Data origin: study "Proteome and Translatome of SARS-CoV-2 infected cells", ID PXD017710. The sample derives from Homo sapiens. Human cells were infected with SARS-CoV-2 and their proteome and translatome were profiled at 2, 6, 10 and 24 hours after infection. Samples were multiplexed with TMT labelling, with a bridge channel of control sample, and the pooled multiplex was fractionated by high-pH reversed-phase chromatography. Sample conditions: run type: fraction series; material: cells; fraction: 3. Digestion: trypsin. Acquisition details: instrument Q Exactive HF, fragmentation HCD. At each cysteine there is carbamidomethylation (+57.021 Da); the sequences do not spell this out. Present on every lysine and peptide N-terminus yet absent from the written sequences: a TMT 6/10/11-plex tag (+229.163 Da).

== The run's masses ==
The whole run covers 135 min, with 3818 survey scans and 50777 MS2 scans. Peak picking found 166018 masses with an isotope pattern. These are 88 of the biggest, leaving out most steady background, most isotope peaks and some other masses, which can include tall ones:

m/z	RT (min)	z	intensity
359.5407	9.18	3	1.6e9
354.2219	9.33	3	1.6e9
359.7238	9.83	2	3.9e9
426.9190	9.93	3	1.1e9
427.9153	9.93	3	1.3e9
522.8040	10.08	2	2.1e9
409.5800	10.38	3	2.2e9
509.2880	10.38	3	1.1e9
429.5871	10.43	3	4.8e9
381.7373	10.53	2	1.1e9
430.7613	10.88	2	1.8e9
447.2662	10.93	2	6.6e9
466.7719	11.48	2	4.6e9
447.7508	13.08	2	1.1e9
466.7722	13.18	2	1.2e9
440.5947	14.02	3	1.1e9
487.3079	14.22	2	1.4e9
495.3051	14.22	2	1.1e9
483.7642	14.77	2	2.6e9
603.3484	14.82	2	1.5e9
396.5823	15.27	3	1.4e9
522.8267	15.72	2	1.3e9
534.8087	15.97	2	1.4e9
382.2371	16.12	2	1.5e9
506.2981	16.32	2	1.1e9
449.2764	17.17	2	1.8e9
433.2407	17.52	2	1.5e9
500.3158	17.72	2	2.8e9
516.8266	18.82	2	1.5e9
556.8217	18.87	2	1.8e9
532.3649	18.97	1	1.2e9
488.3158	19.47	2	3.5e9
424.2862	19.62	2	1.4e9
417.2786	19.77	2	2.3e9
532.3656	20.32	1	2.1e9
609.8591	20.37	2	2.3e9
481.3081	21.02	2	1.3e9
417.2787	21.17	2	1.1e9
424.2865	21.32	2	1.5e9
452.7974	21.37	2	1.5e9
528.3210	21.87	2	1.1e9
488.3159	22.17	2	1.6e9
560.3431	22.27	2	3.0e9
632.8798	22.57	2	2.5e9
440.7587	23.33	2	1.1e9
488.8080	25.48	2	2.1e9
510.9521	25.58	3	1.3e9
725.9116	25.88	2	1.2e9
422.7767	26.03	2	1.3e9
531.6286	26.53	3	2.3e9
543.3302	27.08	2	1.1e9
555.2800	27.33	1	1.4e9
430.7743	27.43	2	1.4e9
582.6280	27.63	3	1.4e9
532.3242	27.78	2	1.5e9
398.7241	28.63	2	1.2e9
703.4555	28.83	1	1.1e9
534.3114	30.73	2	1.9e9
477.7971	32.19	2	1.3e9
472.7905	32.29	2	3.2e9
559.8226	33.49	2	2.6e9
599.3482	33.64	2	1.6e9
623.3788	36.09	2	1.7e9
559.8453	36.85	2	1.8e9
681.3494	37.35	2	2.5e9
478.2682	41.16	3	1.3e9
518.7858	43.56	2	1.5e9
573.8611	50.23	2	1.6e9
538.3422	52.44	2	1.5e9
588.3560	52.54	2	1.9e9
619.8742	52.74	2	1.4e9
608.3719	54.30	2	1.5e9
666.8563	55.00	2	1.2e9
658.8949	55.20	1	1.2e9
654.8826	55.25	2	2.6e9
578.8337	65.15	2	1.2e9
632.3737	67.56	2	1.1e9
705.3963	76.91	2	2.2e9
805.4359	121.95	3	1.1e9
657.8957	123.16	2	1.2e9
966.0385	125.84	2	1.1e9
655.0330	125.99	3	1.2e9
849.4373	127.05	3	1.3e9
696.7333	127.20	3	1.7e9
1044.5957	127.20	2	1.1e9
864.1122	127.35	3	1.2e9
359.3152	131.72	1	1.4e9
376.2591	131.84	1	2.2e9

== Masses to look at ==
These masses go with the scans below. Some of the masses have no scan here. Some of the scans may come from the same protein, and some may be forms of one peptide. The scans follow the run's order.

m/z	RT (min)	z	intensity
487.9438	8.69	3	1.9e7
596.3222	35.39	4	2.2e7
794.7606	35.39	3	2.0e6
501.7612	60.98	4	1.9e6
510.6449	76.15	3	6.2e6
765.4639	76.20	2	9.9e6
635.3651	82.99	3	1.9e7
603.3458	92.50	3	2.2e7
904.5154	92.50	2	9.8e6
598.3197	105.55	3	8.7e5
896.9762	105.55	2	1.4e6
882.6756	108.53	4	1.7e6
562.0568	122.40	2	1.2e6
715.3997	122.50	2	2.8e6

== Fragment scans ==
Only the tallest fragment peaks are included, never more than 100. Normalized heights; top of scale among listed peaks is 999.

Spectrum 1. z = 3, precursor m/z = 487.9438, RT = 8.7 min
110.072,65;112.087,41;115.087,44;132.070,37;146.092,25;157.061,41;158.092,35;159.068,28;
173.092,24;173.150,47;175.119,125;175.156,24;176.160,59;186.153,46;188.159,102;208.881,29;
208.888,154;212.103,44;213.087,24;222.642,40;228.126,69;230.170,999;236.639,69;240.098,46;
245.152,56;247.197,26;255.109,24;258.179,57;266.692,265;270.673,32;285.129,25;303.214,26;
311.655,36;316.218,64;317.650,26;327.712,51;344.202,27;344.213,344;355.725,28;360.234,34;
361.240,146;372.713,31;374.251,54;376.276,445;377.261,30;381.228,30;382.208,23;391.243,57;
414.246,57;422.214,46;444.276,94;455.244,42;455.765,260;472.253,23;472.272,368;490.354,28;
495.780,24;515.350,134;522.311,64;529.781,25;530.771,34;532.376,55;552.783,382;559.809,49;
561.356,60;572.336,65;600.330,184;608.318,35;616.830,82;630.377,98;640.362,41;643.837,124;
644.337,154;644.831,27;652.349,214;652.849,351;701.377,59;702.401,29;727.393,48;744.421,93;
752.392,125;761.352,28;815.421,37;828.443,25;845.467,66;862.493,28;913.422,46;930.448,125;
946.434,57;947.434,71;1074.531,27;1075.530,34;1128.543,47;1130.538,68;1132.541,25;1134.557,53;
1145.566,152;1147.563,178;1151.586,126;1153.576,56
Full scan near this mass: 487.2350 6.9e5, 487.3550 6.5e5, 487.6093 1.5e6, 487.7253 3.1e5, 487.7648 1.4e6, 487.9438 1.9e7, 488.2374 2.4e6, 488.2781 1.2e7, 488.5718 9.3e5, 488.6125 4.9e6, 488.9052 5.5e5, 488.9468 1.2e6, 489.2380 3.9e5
Proposed sequence: NQQTNDRK 99%
Protein: Pre-mRNA-splicing factor CWC22 homolog (CWC22, Q9HCG8)
Annotation:
112.087 → Imm-R-NH3
230.170 → cleaved tag
258.179 → y2-NH3++
266.692 → y2++
316.218 → a1
344.213 → b1
372.713 → y4-NH3++
376.276 → y1
381.228 → y4++
444.276 → a2
455.244 → b2-NH3
472.272 → b2
495.780 → y6++
515.350 → y2-NH3
532.376 → y2
559.809 → y7++
572.336 → a3
600.330 → b3
630.377 → y3-NH3
701.377 → b4
744.421 → y4-NH3
815.421 → b5
845.467 → y5-NH3
862.493 → y5
913.422 → b6-NH3
930.448 → b6

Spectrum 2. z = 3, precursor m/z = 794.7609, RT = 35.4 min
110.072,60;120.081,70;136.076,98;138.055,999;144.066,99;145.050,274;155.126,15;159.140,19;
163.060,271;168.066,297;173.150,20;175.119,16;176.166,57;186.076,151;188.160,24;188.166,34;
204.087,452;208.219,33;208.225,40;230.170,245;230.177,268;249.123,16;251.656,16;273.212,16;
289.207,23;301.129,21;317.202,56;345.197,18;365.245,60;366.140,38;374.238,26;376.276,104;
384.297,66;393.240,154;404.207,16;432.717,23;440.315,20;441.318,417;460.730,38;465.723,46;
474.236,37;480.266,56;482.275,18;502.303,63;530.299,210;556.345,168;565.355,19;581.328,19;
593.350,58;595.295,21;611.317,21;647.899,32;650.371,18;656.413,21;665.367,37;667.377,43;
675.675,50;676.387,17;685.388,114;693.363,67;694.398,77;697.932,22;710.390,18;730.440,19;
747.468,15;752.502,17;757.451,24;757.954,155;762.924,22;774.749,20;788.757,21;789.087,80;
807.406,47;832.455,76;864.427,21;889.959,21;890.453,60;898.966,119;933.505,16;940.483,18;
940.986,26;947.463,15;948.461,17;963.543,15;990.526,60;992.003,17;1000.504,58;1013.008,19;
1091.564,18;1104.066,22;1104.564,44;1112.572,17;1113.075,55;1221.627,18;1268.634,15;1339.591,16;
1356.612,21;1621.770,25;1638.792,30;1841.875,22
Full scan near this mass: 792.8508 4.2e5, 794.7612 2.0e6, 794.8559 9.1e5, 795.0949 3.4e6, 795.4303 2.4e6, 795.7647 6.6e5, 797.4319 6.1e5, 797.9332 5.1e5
Proposed sequence: SYLTPVRDEESESQRK 90%
Protein: Protein phosphatase 1 regulatory subunit 12A (PPP1R12A, O14974)
Annotation:
136.076 → Imm-Y
230.170 → cleaved tag
289.207 → a1
317.202 → b1
374.238 → y4++
376.276 → y1
480.266 → b2
482.275 → y6++
565.355 → a3
581.328 → b8++
593.350 → b3
611.317 → y8++
676.387 → b4-H2O
694.398 → b4
730.440 → y4-NH3
747.468 → y4
788.757 → p-H2O+++
789.087 → p-NH3+++
963.543 → y6
1221.627 → y8

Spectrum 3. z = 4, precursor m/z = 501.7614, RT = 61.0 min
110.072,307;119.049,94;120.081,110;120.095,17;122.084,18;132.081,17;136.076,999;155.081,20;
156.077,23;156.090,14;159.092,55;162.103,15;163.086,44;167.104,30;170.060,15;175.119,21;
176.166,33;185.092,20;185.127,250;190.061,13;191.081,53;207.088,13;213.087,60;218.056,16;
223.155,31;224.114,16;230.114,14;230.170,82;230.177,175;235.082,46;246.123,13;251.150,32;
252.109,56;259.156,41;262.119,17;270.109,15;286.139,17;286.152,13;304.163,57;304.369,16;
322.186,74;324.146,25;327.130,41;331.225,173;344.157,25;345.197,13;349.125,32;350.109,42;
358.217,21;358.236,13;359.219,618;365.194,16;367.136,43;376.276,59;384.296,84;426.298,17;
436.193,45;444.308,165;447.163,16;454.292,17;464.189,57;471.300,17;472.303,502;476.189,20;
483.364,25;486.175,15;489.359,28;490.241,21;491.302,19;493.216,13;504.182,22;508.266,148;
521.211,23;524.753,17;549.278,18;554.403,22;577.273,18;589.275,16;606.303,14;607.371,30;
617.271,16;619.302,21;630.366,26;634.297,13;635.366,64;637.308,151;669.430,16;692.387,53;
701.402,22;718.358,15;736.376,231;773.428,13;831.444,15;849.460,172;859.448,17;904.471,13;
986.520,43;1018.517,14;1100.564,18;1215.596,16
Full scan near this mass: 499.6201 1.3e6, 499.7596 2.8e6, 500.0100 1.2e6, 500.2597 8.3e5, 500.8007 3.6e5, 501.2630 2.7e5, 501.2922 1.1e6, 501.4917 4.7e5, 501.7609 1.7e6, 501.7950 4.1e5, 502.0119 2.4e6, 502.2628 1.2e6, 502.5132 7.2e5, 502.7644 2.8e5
Proposed sequence: unknown

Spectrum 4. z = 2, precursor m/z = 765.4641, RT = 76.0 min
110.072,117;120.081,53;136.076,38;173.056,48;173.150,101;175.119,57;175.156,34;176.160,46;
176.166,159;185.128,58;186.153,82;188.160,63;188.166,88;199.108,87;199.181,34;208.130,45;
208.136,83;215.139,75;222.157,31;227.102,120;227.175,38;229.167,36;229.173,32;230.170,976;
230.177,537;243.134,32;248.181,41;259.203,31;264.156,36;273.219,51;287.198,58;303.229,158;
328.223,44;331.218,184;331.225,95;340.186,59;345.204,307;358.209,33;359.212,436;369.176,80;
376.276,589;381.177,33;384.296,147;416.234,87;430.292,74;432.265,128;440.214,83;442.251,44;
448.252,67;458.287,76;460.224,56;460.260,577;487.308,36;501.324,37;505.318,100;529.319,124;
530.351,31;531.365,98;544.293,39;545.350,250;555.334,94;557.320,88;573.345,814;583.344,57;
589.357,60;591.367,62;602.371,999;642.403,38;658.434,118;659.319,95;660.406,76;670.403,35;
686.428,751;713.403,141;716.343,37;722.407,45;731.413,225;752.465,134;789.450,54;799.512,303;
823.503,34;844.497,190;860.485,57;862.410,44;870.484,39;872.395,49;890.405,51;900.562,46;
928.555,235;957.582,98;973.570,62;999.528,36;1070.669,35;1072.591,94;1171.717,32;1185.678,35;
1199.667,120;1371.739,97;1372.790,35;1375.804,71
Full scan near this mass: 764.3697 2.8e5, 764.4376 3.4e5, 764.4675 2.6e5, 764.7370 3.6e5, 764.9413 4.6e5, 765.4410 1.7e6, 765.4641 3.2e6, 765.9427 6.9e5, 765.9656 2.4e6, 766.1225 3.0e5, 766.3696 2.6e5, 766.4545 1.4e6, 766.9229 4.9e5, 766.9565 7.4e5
Proposed sequence: ETLIIEPEK 99%
Protein: Protein phosphatase 1 regulatory subunit 12A (PPP1R12A, O14974)
Annotation:
199.108 → EP-CO internal
199.181 → LI-CO internal
215.139 → TL internal
227.102 → EP internal
227.175 → LI internal
230.170 → cleaved tag
243.134 → IE internal
328.223 → TLI internal
331.218 → a1
340.186 → IEP internal
359.212 → b1
376.276 → y1
432.265 → a2
442.251 → b2-H2O
460.260 → b2
487.308 → y2-H2O
505.318 → y2
545.350 → a3
555.334 → b3-H2O
573.345 → b3
602.371 → y3
658.434 → a4
686.428 → b4
713.403 → y4-H2O
731.413 → y4
799.512 → b5
844.497 → y5
900.562 → a6
928.555 → b6
957.582 → y6
1070.669 → y7
1171.717 → y8

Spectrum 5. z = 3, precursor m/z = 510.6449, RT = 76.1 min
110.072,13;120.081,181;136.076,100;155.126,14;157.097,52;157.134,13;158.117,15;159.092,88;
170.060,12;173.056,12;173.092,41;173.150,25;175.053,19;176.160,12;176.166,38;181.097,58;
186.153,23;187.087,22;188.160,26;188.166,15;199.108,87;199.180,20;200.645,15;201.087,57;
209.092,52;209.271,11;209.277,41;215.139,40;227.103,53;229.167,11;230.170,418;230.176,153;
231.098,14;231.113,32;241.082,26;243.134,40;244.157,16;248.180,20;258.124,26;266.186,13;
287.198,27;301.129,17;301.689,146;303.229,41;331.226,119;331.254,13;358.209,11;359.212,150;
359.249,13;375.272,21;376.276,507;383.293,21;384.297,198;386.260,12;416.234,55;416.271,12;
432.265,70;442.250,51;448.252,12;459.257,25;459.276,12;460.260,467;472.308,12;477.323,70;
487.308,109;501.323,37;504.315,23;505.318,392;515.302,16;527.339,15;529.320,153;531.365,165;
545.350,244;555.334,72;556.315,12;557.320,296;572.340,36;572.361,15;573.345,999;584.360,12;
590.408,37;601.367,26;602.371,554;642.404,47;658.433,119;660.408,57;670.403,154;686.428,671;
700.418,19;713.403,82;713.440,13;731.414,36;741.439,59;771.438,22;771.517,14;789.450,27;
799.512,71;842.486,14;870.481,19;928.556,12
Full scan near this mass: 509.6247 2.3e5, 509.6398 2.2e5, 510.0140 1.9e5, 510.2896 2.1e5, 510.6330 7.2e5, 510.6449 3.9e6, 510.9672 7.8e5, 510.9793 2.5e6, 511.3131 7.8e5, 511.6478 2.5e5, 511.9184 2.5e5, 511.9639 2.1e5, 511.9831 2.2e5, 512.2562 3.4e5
Same neutral mass as scan 4, at another charge and at about the same time. The peaks in common include scan 4's b3, b4, b5, b6, y1, y2, y3 and y4.
Proposed sequence: ETLIIEPEK 99%
Protein: Protein phosphatase 1 regulatory subunit 12A (PPP1R12A, O14974)
Annotation:
199.108 → EP-CO internal
209.092 → EP-H2O internal
215.139 → TL internal
227.103 → EP internal
230.170 → cleaved tag
243.134 → IE internal
244.157 → y2-H2O++
301.689 → y3++
359.212 → b1
359.249 → y1-NH3
376.276 → y1
432.265 → a2
442.250 → b2-H2O
460.260 → b2
487.308 → y2-H2O
505.318 → y2
545.350 → a3
555.334 → b3-H2O
573.345 → b3
584.360 → y3-H2O
602.371 → y3
658.433 → a4
686.428 → b4
713.403 → y4-H2O
731.414 → y4
771.517 → a5
799.512 → b5
928.556 → b6

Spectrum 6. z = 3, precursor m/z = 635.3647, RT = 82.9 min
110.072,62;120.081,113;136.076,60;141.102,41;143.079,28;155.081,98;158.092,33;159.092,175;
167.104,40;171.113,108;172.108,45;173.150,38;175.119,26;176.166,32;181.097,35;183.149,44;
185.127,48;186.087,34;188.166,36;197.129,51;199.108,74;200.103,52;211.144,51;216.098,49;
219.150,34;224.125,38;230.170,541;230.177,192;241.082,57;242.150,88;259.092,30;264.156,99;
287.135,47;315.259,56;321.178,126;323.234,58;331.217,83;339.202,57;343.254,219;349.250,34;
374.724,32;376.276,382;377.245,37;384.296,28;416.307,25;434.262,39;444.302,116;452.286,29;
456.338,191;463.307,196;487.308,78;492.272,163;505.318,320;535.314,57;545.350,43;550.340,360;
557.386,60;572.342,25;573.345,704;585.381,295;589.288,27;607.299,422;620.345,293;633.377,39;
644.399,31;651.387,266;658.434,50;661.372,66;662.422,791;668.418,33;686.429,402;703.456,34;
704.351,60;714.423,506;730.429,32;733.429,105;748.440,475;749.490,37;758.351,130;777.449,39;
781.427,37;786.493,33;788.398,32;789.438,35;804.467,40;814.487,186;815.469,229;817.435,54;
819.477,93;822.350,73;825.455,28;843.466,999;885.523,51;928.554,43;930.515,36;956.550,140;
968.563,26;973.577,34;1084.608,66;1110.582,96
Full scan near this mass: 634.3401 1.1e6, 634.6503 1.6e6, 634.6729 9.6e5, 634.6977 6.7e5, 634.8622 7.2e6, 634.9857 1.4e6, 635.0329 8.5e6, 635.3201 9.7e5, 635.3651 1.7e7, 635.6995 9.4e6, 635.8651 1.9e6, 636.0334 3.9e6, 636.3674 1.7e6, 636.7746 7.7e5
Proposed sequence: LLEEEIQAPTSSK as its M+1 isotope 90%
Protein: RNA polymerase II-associated factor 1 homolog (PAF1, Q8N7H5)
Annotation:
230.170 → cleaved tag
315.259 → a1
343.254 → b1
374.724 → y5++
376.276 → y1
456.338 → b2
463.307 → y2
550.340 → y3
557.386 → a3
585.381 → b3
633.377 → y4-H2O
651.387 → y4
686.429 → a4
714.423 → b4
730.429 → y5-H2O
748.440 → y5
815.469 → a5
819.477 → y6
825.455 → b5-H2O
843.466 → b5
928.554 → a6
930.515 → y7-NH3
956.550 → b6
1084.608 → b7

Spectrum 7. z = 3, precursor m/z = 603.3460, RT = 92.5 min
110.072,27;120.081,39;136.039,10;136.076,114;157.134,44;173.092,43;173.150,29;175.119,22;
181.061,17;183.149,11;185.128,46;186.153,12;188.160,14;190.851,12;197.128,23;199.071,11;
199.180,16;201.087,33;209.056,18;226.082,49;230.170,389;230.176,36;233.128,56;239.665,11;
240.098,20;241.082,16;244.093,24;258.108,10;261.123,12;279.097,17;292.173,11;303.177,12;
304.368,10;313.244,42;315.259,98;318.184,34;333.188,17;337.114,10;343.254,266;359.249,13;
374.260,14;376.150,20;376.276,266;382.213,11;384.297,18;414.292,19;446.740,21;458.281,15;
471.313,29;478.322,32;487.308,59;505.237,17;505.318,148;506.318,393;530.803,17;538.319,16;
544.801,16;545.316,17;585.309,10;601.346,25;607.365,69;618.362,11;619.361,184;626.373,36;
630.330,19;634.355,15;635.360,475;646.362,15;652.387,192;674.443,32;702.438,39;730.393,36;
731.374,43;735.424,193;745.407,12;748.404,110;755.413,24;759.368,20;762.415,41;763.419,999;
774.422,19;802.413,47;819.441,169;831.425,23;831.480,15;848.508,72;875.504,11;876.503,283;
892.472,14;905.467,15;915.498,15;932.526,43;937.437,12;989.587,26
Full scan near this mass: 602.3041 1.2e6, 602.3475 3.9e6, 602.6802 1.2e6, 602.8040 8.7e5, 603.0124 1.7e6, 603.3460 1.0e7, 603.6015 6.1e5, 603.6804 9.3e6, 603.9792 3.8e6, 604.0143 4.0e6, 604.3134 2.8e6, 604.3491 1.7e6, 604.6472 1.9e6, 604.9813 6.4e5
Proposed sequence: LYEQILAENEK 99%
Protein: Protein phosphatase 1 regulatory subunit 12A (PPP1R12A, O14974)
Annotation:
136.076 → Imm-Y
157.134 → LA-CO internal
173.092 → AE-CO internal
185.128 → LA internal
201.087 → AE internal
226.082 → EN-H2O internal
230.170 → cleaved tag
240.098 → EQ-H2O internal
244.093 → EN internal
258.108 → EQ internal
315.259 → a1
343.254 → b1
359.249 → y1-NH3
376.276 → y1
478.322 → a2
487.308 → y2-H2O
505.318 → y2
506.318 → b2
601.346 → y3-H2O
607.365 → a3
619.361 → y3
635.360 → b3
730.393 → y4-H2O
731.374 → y4-NH3
735.424 → a4
745.407 → b4-H2O
748.404 → y4
763.419 → b4
802.413 → y5-NH3
819.441 → y5
848.508 → a5
876.503 → b5
915.498 → y6-NH3
932.526 → y6
989.587 → b6
Probably co-isolated: LDSTQVGDFLGDSAR (3+), giving y1 175.119, y3 333.188, b2 458.281, y5 505.237, b3 545.316, b4 646.362, b5 774.422, y9 937.437

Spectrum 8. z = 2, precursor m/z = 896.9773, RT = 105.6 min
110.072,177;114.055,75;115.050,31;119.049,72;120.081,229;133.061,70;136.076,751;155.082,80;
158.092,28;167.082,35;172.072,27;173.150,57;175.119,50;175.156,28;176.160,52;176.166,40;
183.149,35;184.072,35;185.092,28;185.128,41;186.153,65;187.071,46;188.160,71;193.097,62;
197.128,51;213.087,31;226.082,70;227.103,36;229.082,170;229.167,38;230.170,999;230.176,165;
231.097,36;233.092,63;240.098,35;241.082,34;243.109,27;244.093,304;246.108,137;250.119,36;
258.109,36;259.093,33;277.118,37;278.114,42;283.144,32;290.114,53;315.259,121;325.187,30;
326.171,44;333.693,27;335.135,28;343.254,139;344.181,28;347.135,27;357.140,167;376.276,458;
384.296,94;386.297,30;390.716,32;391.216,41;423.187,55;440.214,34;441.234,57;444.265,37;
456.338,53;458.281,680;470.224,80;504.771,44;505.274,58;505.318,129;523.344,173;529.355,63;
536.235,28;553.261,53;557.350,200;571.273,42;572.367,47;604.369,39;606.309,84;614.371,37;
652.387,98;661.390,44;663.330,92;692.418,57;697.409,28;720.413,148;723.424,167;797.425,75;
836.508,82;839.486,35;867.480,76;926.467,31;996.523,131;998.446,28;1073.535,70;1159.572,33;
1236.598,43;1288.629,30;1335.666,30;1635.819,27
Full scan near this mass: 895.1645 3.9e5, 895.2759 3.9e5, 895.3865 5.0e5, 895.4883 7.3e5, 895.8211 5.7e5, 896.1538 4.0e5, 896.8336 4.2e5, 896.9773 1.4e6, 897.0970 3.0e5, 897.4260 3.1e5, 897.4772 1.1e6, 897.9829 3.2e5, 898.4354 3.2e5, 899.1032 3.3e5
Proposed sequence: LDVYFEYEEK 99%
Protein: Sec1 family domain-containing protein 1 (SCFD1, Q8WVM8)
Annotation:
120.081 → Imm-F
136.076 → Imm-Y
230.170 → cleaved tag
315.259 → a1
343.254 → b1
376.276 → y1
458.281 → b2
505.318 → y2
529.355 → a3
557.350 → b3
692.418 → a4
720.413 → b4
797.425 → y4
839.486 → a5
867.480 → b5
926.467 → y5
996.523 → b6
1073.535 → y6
1236.598 → y7
1288.629 → b8
1335.666 → y8

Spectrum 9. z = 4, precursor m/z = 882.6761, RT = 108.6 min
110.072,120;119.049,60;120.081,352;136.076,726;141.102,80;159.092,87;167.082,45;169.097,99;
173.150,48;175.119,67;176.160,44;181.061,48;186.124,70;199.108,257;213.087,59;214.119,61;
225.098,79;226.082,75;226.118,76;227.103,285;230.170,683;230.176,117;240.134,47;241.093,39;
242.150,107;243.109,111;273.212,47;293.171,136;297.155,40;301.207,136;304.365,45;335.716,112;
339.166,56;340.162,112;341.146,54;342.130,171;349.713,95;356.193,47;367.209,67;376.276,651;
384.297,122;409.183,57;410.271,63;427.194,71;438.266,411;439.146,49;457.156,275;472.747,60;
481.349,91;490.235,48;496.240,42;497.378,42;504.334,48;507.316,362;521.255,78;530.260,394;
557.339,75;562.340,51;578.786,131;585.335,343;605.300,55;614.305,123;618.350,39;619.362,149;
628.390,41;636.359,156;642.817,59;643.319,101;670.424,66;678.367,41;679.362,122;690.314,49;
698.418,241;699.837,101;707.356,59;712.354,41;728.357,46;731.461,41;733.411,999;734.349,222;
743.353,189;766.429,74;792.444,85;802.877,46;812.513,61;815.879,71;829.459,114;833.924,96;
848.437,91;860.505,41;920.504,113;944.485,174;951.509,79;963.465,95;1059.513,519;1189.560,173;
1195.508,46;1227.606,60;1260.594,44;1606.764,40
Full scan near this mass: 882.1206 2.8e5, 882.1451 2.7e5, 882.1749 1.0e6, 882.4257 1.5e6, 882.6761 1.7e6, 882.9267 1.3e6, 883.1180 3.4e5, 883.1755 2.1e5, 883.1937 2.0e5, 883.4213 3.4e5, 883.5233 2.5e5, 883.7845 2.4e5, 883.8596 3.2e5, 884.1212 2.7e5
Proposed sequence: AHFIMDDPAGNSYLQNVYAPEDDPEMK as its M+2 isotope 98%
Protein: Zinc finger protein ZPR1 (ZPR1, O75312)
Annotation:
110.072 → Imm-H
120.081 → Imm-F
136.076 → Imm-Y
141.102 → PA-CO internal
169.097 → PA internal
186.124 → NV-CO internal
199.108 → PE-CO internal
213.087 → DP internal
214.119 → NV internal
226.118 → PAG internal
227.103 → PE internal
230.170 → cleaved tag
242.150 → LQ internal
243.109 → QN internal
273.212 → a1
293.171 → b3++
301.207 → b1
340.162 → PAGN internal
341.146 → DPAG internal
342.130 → PED internal
349.713 → b4++
356.193 → LQN internal
367.209 → y4++
376.276 → y1
410.271 → a2
427.194 → PAGNS internal
438.266 → b2
457.156 → PEDD internal
472.747 → b6++
507.316 → y2
521.255 → b7-H2O++
530.260 → b7++
557.339 → a3
578.786 → b8++
585.335 → b3
605.300 → b9-H2O++
614.305 → b9++
618.350 → y3-H2O
636.359 → y3
642.817 → b10++
643.319 → b10++ M+1
670.424 → a4
698.418 → b4
699.837 → b11++
733.411 → y4
734.349 → b12-H2O++
743.353 → b12++
815.879 → b13-H2O++
829.459 → b5
848.437 → y5
944.485 → b6
963.465 → y6
1059.513 → b7
1189.560 → y8
1227.606 → b9
1260.594 → y9

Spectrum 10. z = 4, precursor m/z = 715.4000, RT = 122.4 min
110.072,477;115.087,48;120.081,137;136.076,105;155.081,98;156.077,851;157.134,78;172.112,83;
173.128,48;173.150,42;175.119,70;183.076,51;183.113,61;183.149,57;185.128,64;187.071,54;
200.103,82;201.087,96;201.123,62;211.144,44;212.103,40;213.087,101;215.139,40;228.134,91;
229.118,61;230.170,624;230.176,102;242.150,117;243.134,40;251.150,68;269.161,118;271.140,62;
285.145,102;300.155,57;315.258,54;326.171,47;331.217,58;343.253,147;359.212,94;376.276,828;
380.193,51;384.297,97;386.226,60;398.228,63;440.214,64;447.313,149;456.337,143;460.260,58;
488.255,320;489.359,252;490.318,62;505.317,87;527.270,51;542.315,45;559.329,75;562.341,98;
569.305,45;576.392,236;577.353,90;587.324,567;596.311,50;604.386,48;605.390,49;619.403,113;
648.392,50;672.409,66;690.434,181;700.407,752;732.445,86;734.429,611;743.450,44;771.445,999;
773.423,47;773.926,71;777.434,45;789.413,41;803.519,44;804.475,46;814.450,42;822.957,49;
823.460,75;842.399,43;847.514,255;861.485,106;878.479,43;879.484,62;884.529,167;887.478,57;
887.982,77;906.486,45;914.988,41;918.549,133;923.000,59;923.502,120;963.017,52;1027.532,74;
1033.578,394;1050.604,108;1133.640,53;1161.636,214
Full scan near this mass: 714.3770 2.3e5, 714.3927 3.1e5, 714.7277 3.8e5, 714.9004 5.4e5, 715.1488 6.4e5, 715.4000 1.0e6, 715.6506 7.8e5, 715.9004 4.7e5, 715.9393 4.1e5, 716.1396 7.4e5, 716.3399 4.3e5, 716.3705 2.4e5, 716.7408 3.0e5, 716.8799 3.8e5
Proposed sequence: EEVLALQAEVAQREEELNSLK as its M+2 isotope 99%
Protein: Adenylyltransferase and sulfurtransferase MOCS3 (MOCS3, O95396)
Annotation:
230.170 → cleaved tag
300.155 → AEV internal
331.217 → a1
359.212 → b1
376.276 → y1
460.260 → a2
488.255 → b2
489.359 → y2
559.329 → a3
576.392 → y3
587.324 → b3
672.409 → a4
690.434 → y4
700.407 → b4
743.450 → a5
771.445 → b5
773.423 → y11++
773.926 → y11++ M+1
803.519 → y5
814.450 → y12-NH3++
822.957 → y12++
823.460 → y12++ M+1
878.479 → y13-H2O++
884.529 → b6
887.478 → y13++
887.982 → y13++ M+1
923.000 → y14++
923.502 → y14++ M+1
963.017 → b15++
1027.532 → b16++

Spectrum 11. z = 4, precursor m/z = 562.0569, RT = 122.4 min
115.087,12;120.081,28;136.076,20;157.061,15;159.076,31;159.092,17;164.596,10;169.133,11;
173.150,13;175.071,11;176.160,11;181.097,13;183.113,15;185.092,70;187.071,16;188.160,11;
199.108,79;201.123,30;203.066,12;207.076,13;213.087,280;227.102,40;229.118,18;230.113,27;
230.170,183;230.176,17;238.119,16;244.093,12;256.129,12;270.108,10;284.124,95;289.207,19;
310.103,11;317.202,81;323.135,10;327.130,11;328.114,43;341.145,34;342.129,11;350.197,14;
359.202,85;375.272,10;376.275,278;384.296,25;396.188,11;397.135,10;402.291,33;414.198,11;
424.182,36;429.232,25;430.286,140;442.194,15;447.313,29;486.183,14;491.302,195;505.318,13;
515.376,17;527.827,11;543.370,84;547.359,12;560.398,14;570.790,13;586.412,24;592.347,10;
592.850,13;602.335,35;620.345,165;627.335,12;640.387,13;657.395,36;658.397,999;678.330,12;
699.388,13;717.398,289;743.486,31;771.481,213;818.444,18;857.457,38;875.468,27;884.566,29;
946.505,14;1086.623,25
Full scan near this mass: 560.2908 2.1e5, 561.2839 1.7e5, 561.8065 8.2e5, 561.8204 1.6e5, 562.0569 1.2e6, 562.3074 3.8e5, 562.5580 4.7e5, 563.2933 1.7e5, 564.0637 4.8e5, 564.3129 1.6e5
Proposed sequence: SLLDIISDPDAGTPEDK as its M+1 isotope 99%
Protein: Sec1 family domain-containing protein 1 (SCFD1, Q8WVM8)
Annotation:
159.076 → GT internal
175.071 → SD-CO internal
181.097 → TP-H2O internal
183.113 → IS-H2O internal
185.092 → DP-CO internal
187.071 → DA internal
199.108 → TP internal
201.123 → IS internal
203.066 → SD internal
213.087 → DP internal
227.102 → PE internal
229.118 → LD internal
230.113 → AGT internal
230.170 → cleaved tag
238.119 → GTP-H2O internal
244.093 → DAG internal
256.129 → GTP internal
284.124 → PDA internal
289.207 → a1
317.202 → b1
328.114 → DPD internal
341.145 → PDAG internal
342.129 → PED internal
350.197 → y4-H2O++
359.202 → y4++
376.275 → y1
402.291 → a2
429.232 → y6-H2O++
430.286 → b2
442.194 → PDAGT internal
491.302 → y2
515.376 → a3
543.370 → b3
570.790 → y9-H2O++
602.335 → y3-H2O
620.345 → y3
640.387 → b4-H2O
658.397 → b4
699.388 → y4-H2O
717.398 → y4
743.486 → a5
771.481 → b5
818.444 → y5
857.457 → y6-H2O
875.468 → y6
884.566 → b6
946.505 → y7
1086.623 → b8

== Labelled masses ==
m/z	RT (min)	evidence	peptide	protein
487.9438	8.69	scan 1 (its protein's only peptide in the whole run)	NQQTNDRK	CWC22 (rests on one peptide)
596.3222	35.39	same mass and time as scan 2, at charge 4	SYLTPVRDEESESQRK	PPP1R12A
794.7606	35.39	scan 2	SYLTPVRDEESESQRK	PPP1R12A
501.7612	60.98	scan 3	not assigned	-
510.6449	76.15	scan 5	ETLIIEPEK	PPP1R12A
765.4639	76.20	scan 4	ETLIIEPEK	PPP1R12A
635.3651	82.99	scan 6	LLEEEIQAPTSSK as its M+1 isotope	PAF1
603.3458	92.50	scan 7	LYEQILAENEK	PPP1R12A
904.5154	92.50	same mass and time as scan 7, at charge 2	LYEQILAENEK	PPP1R12A
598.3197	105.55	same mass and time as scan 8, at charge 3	LDVYFEYEEK	SCFD1
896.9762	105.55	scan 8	LDVYFEYEEK	SCFD1
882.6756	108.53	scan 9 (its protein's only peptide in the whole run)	AHFIMDDPAGNSYLQNVYAPEDDPEMK as its M+2 isotope	ZPR1 (rests on one peptide)
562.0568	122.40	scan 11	SLLDIISDPDAGTPEDK as its M+1 isotope	SCFD1
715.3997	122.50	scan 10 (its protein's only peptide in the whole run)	EEVLALQAEVAQREEELNSLK as its M+2 isotope	MOCS3 (rests on one peptide)

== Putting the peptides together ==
- Scans 2, 4, 5 and 7: 3 peptides of Protein phosphatase 1 regulatory subunit 12A (PPP1R12A, O14974). These scans cover residues 321-329, 668-683 and 935-945 of its 1030 residues.
- Scans 8 and 11: 2 peptides of Sec1 family domain-containing protein 1 (SCFD1, Q8WVM8). These scans cover residues 418-427 and 437-453 of its 642 residues.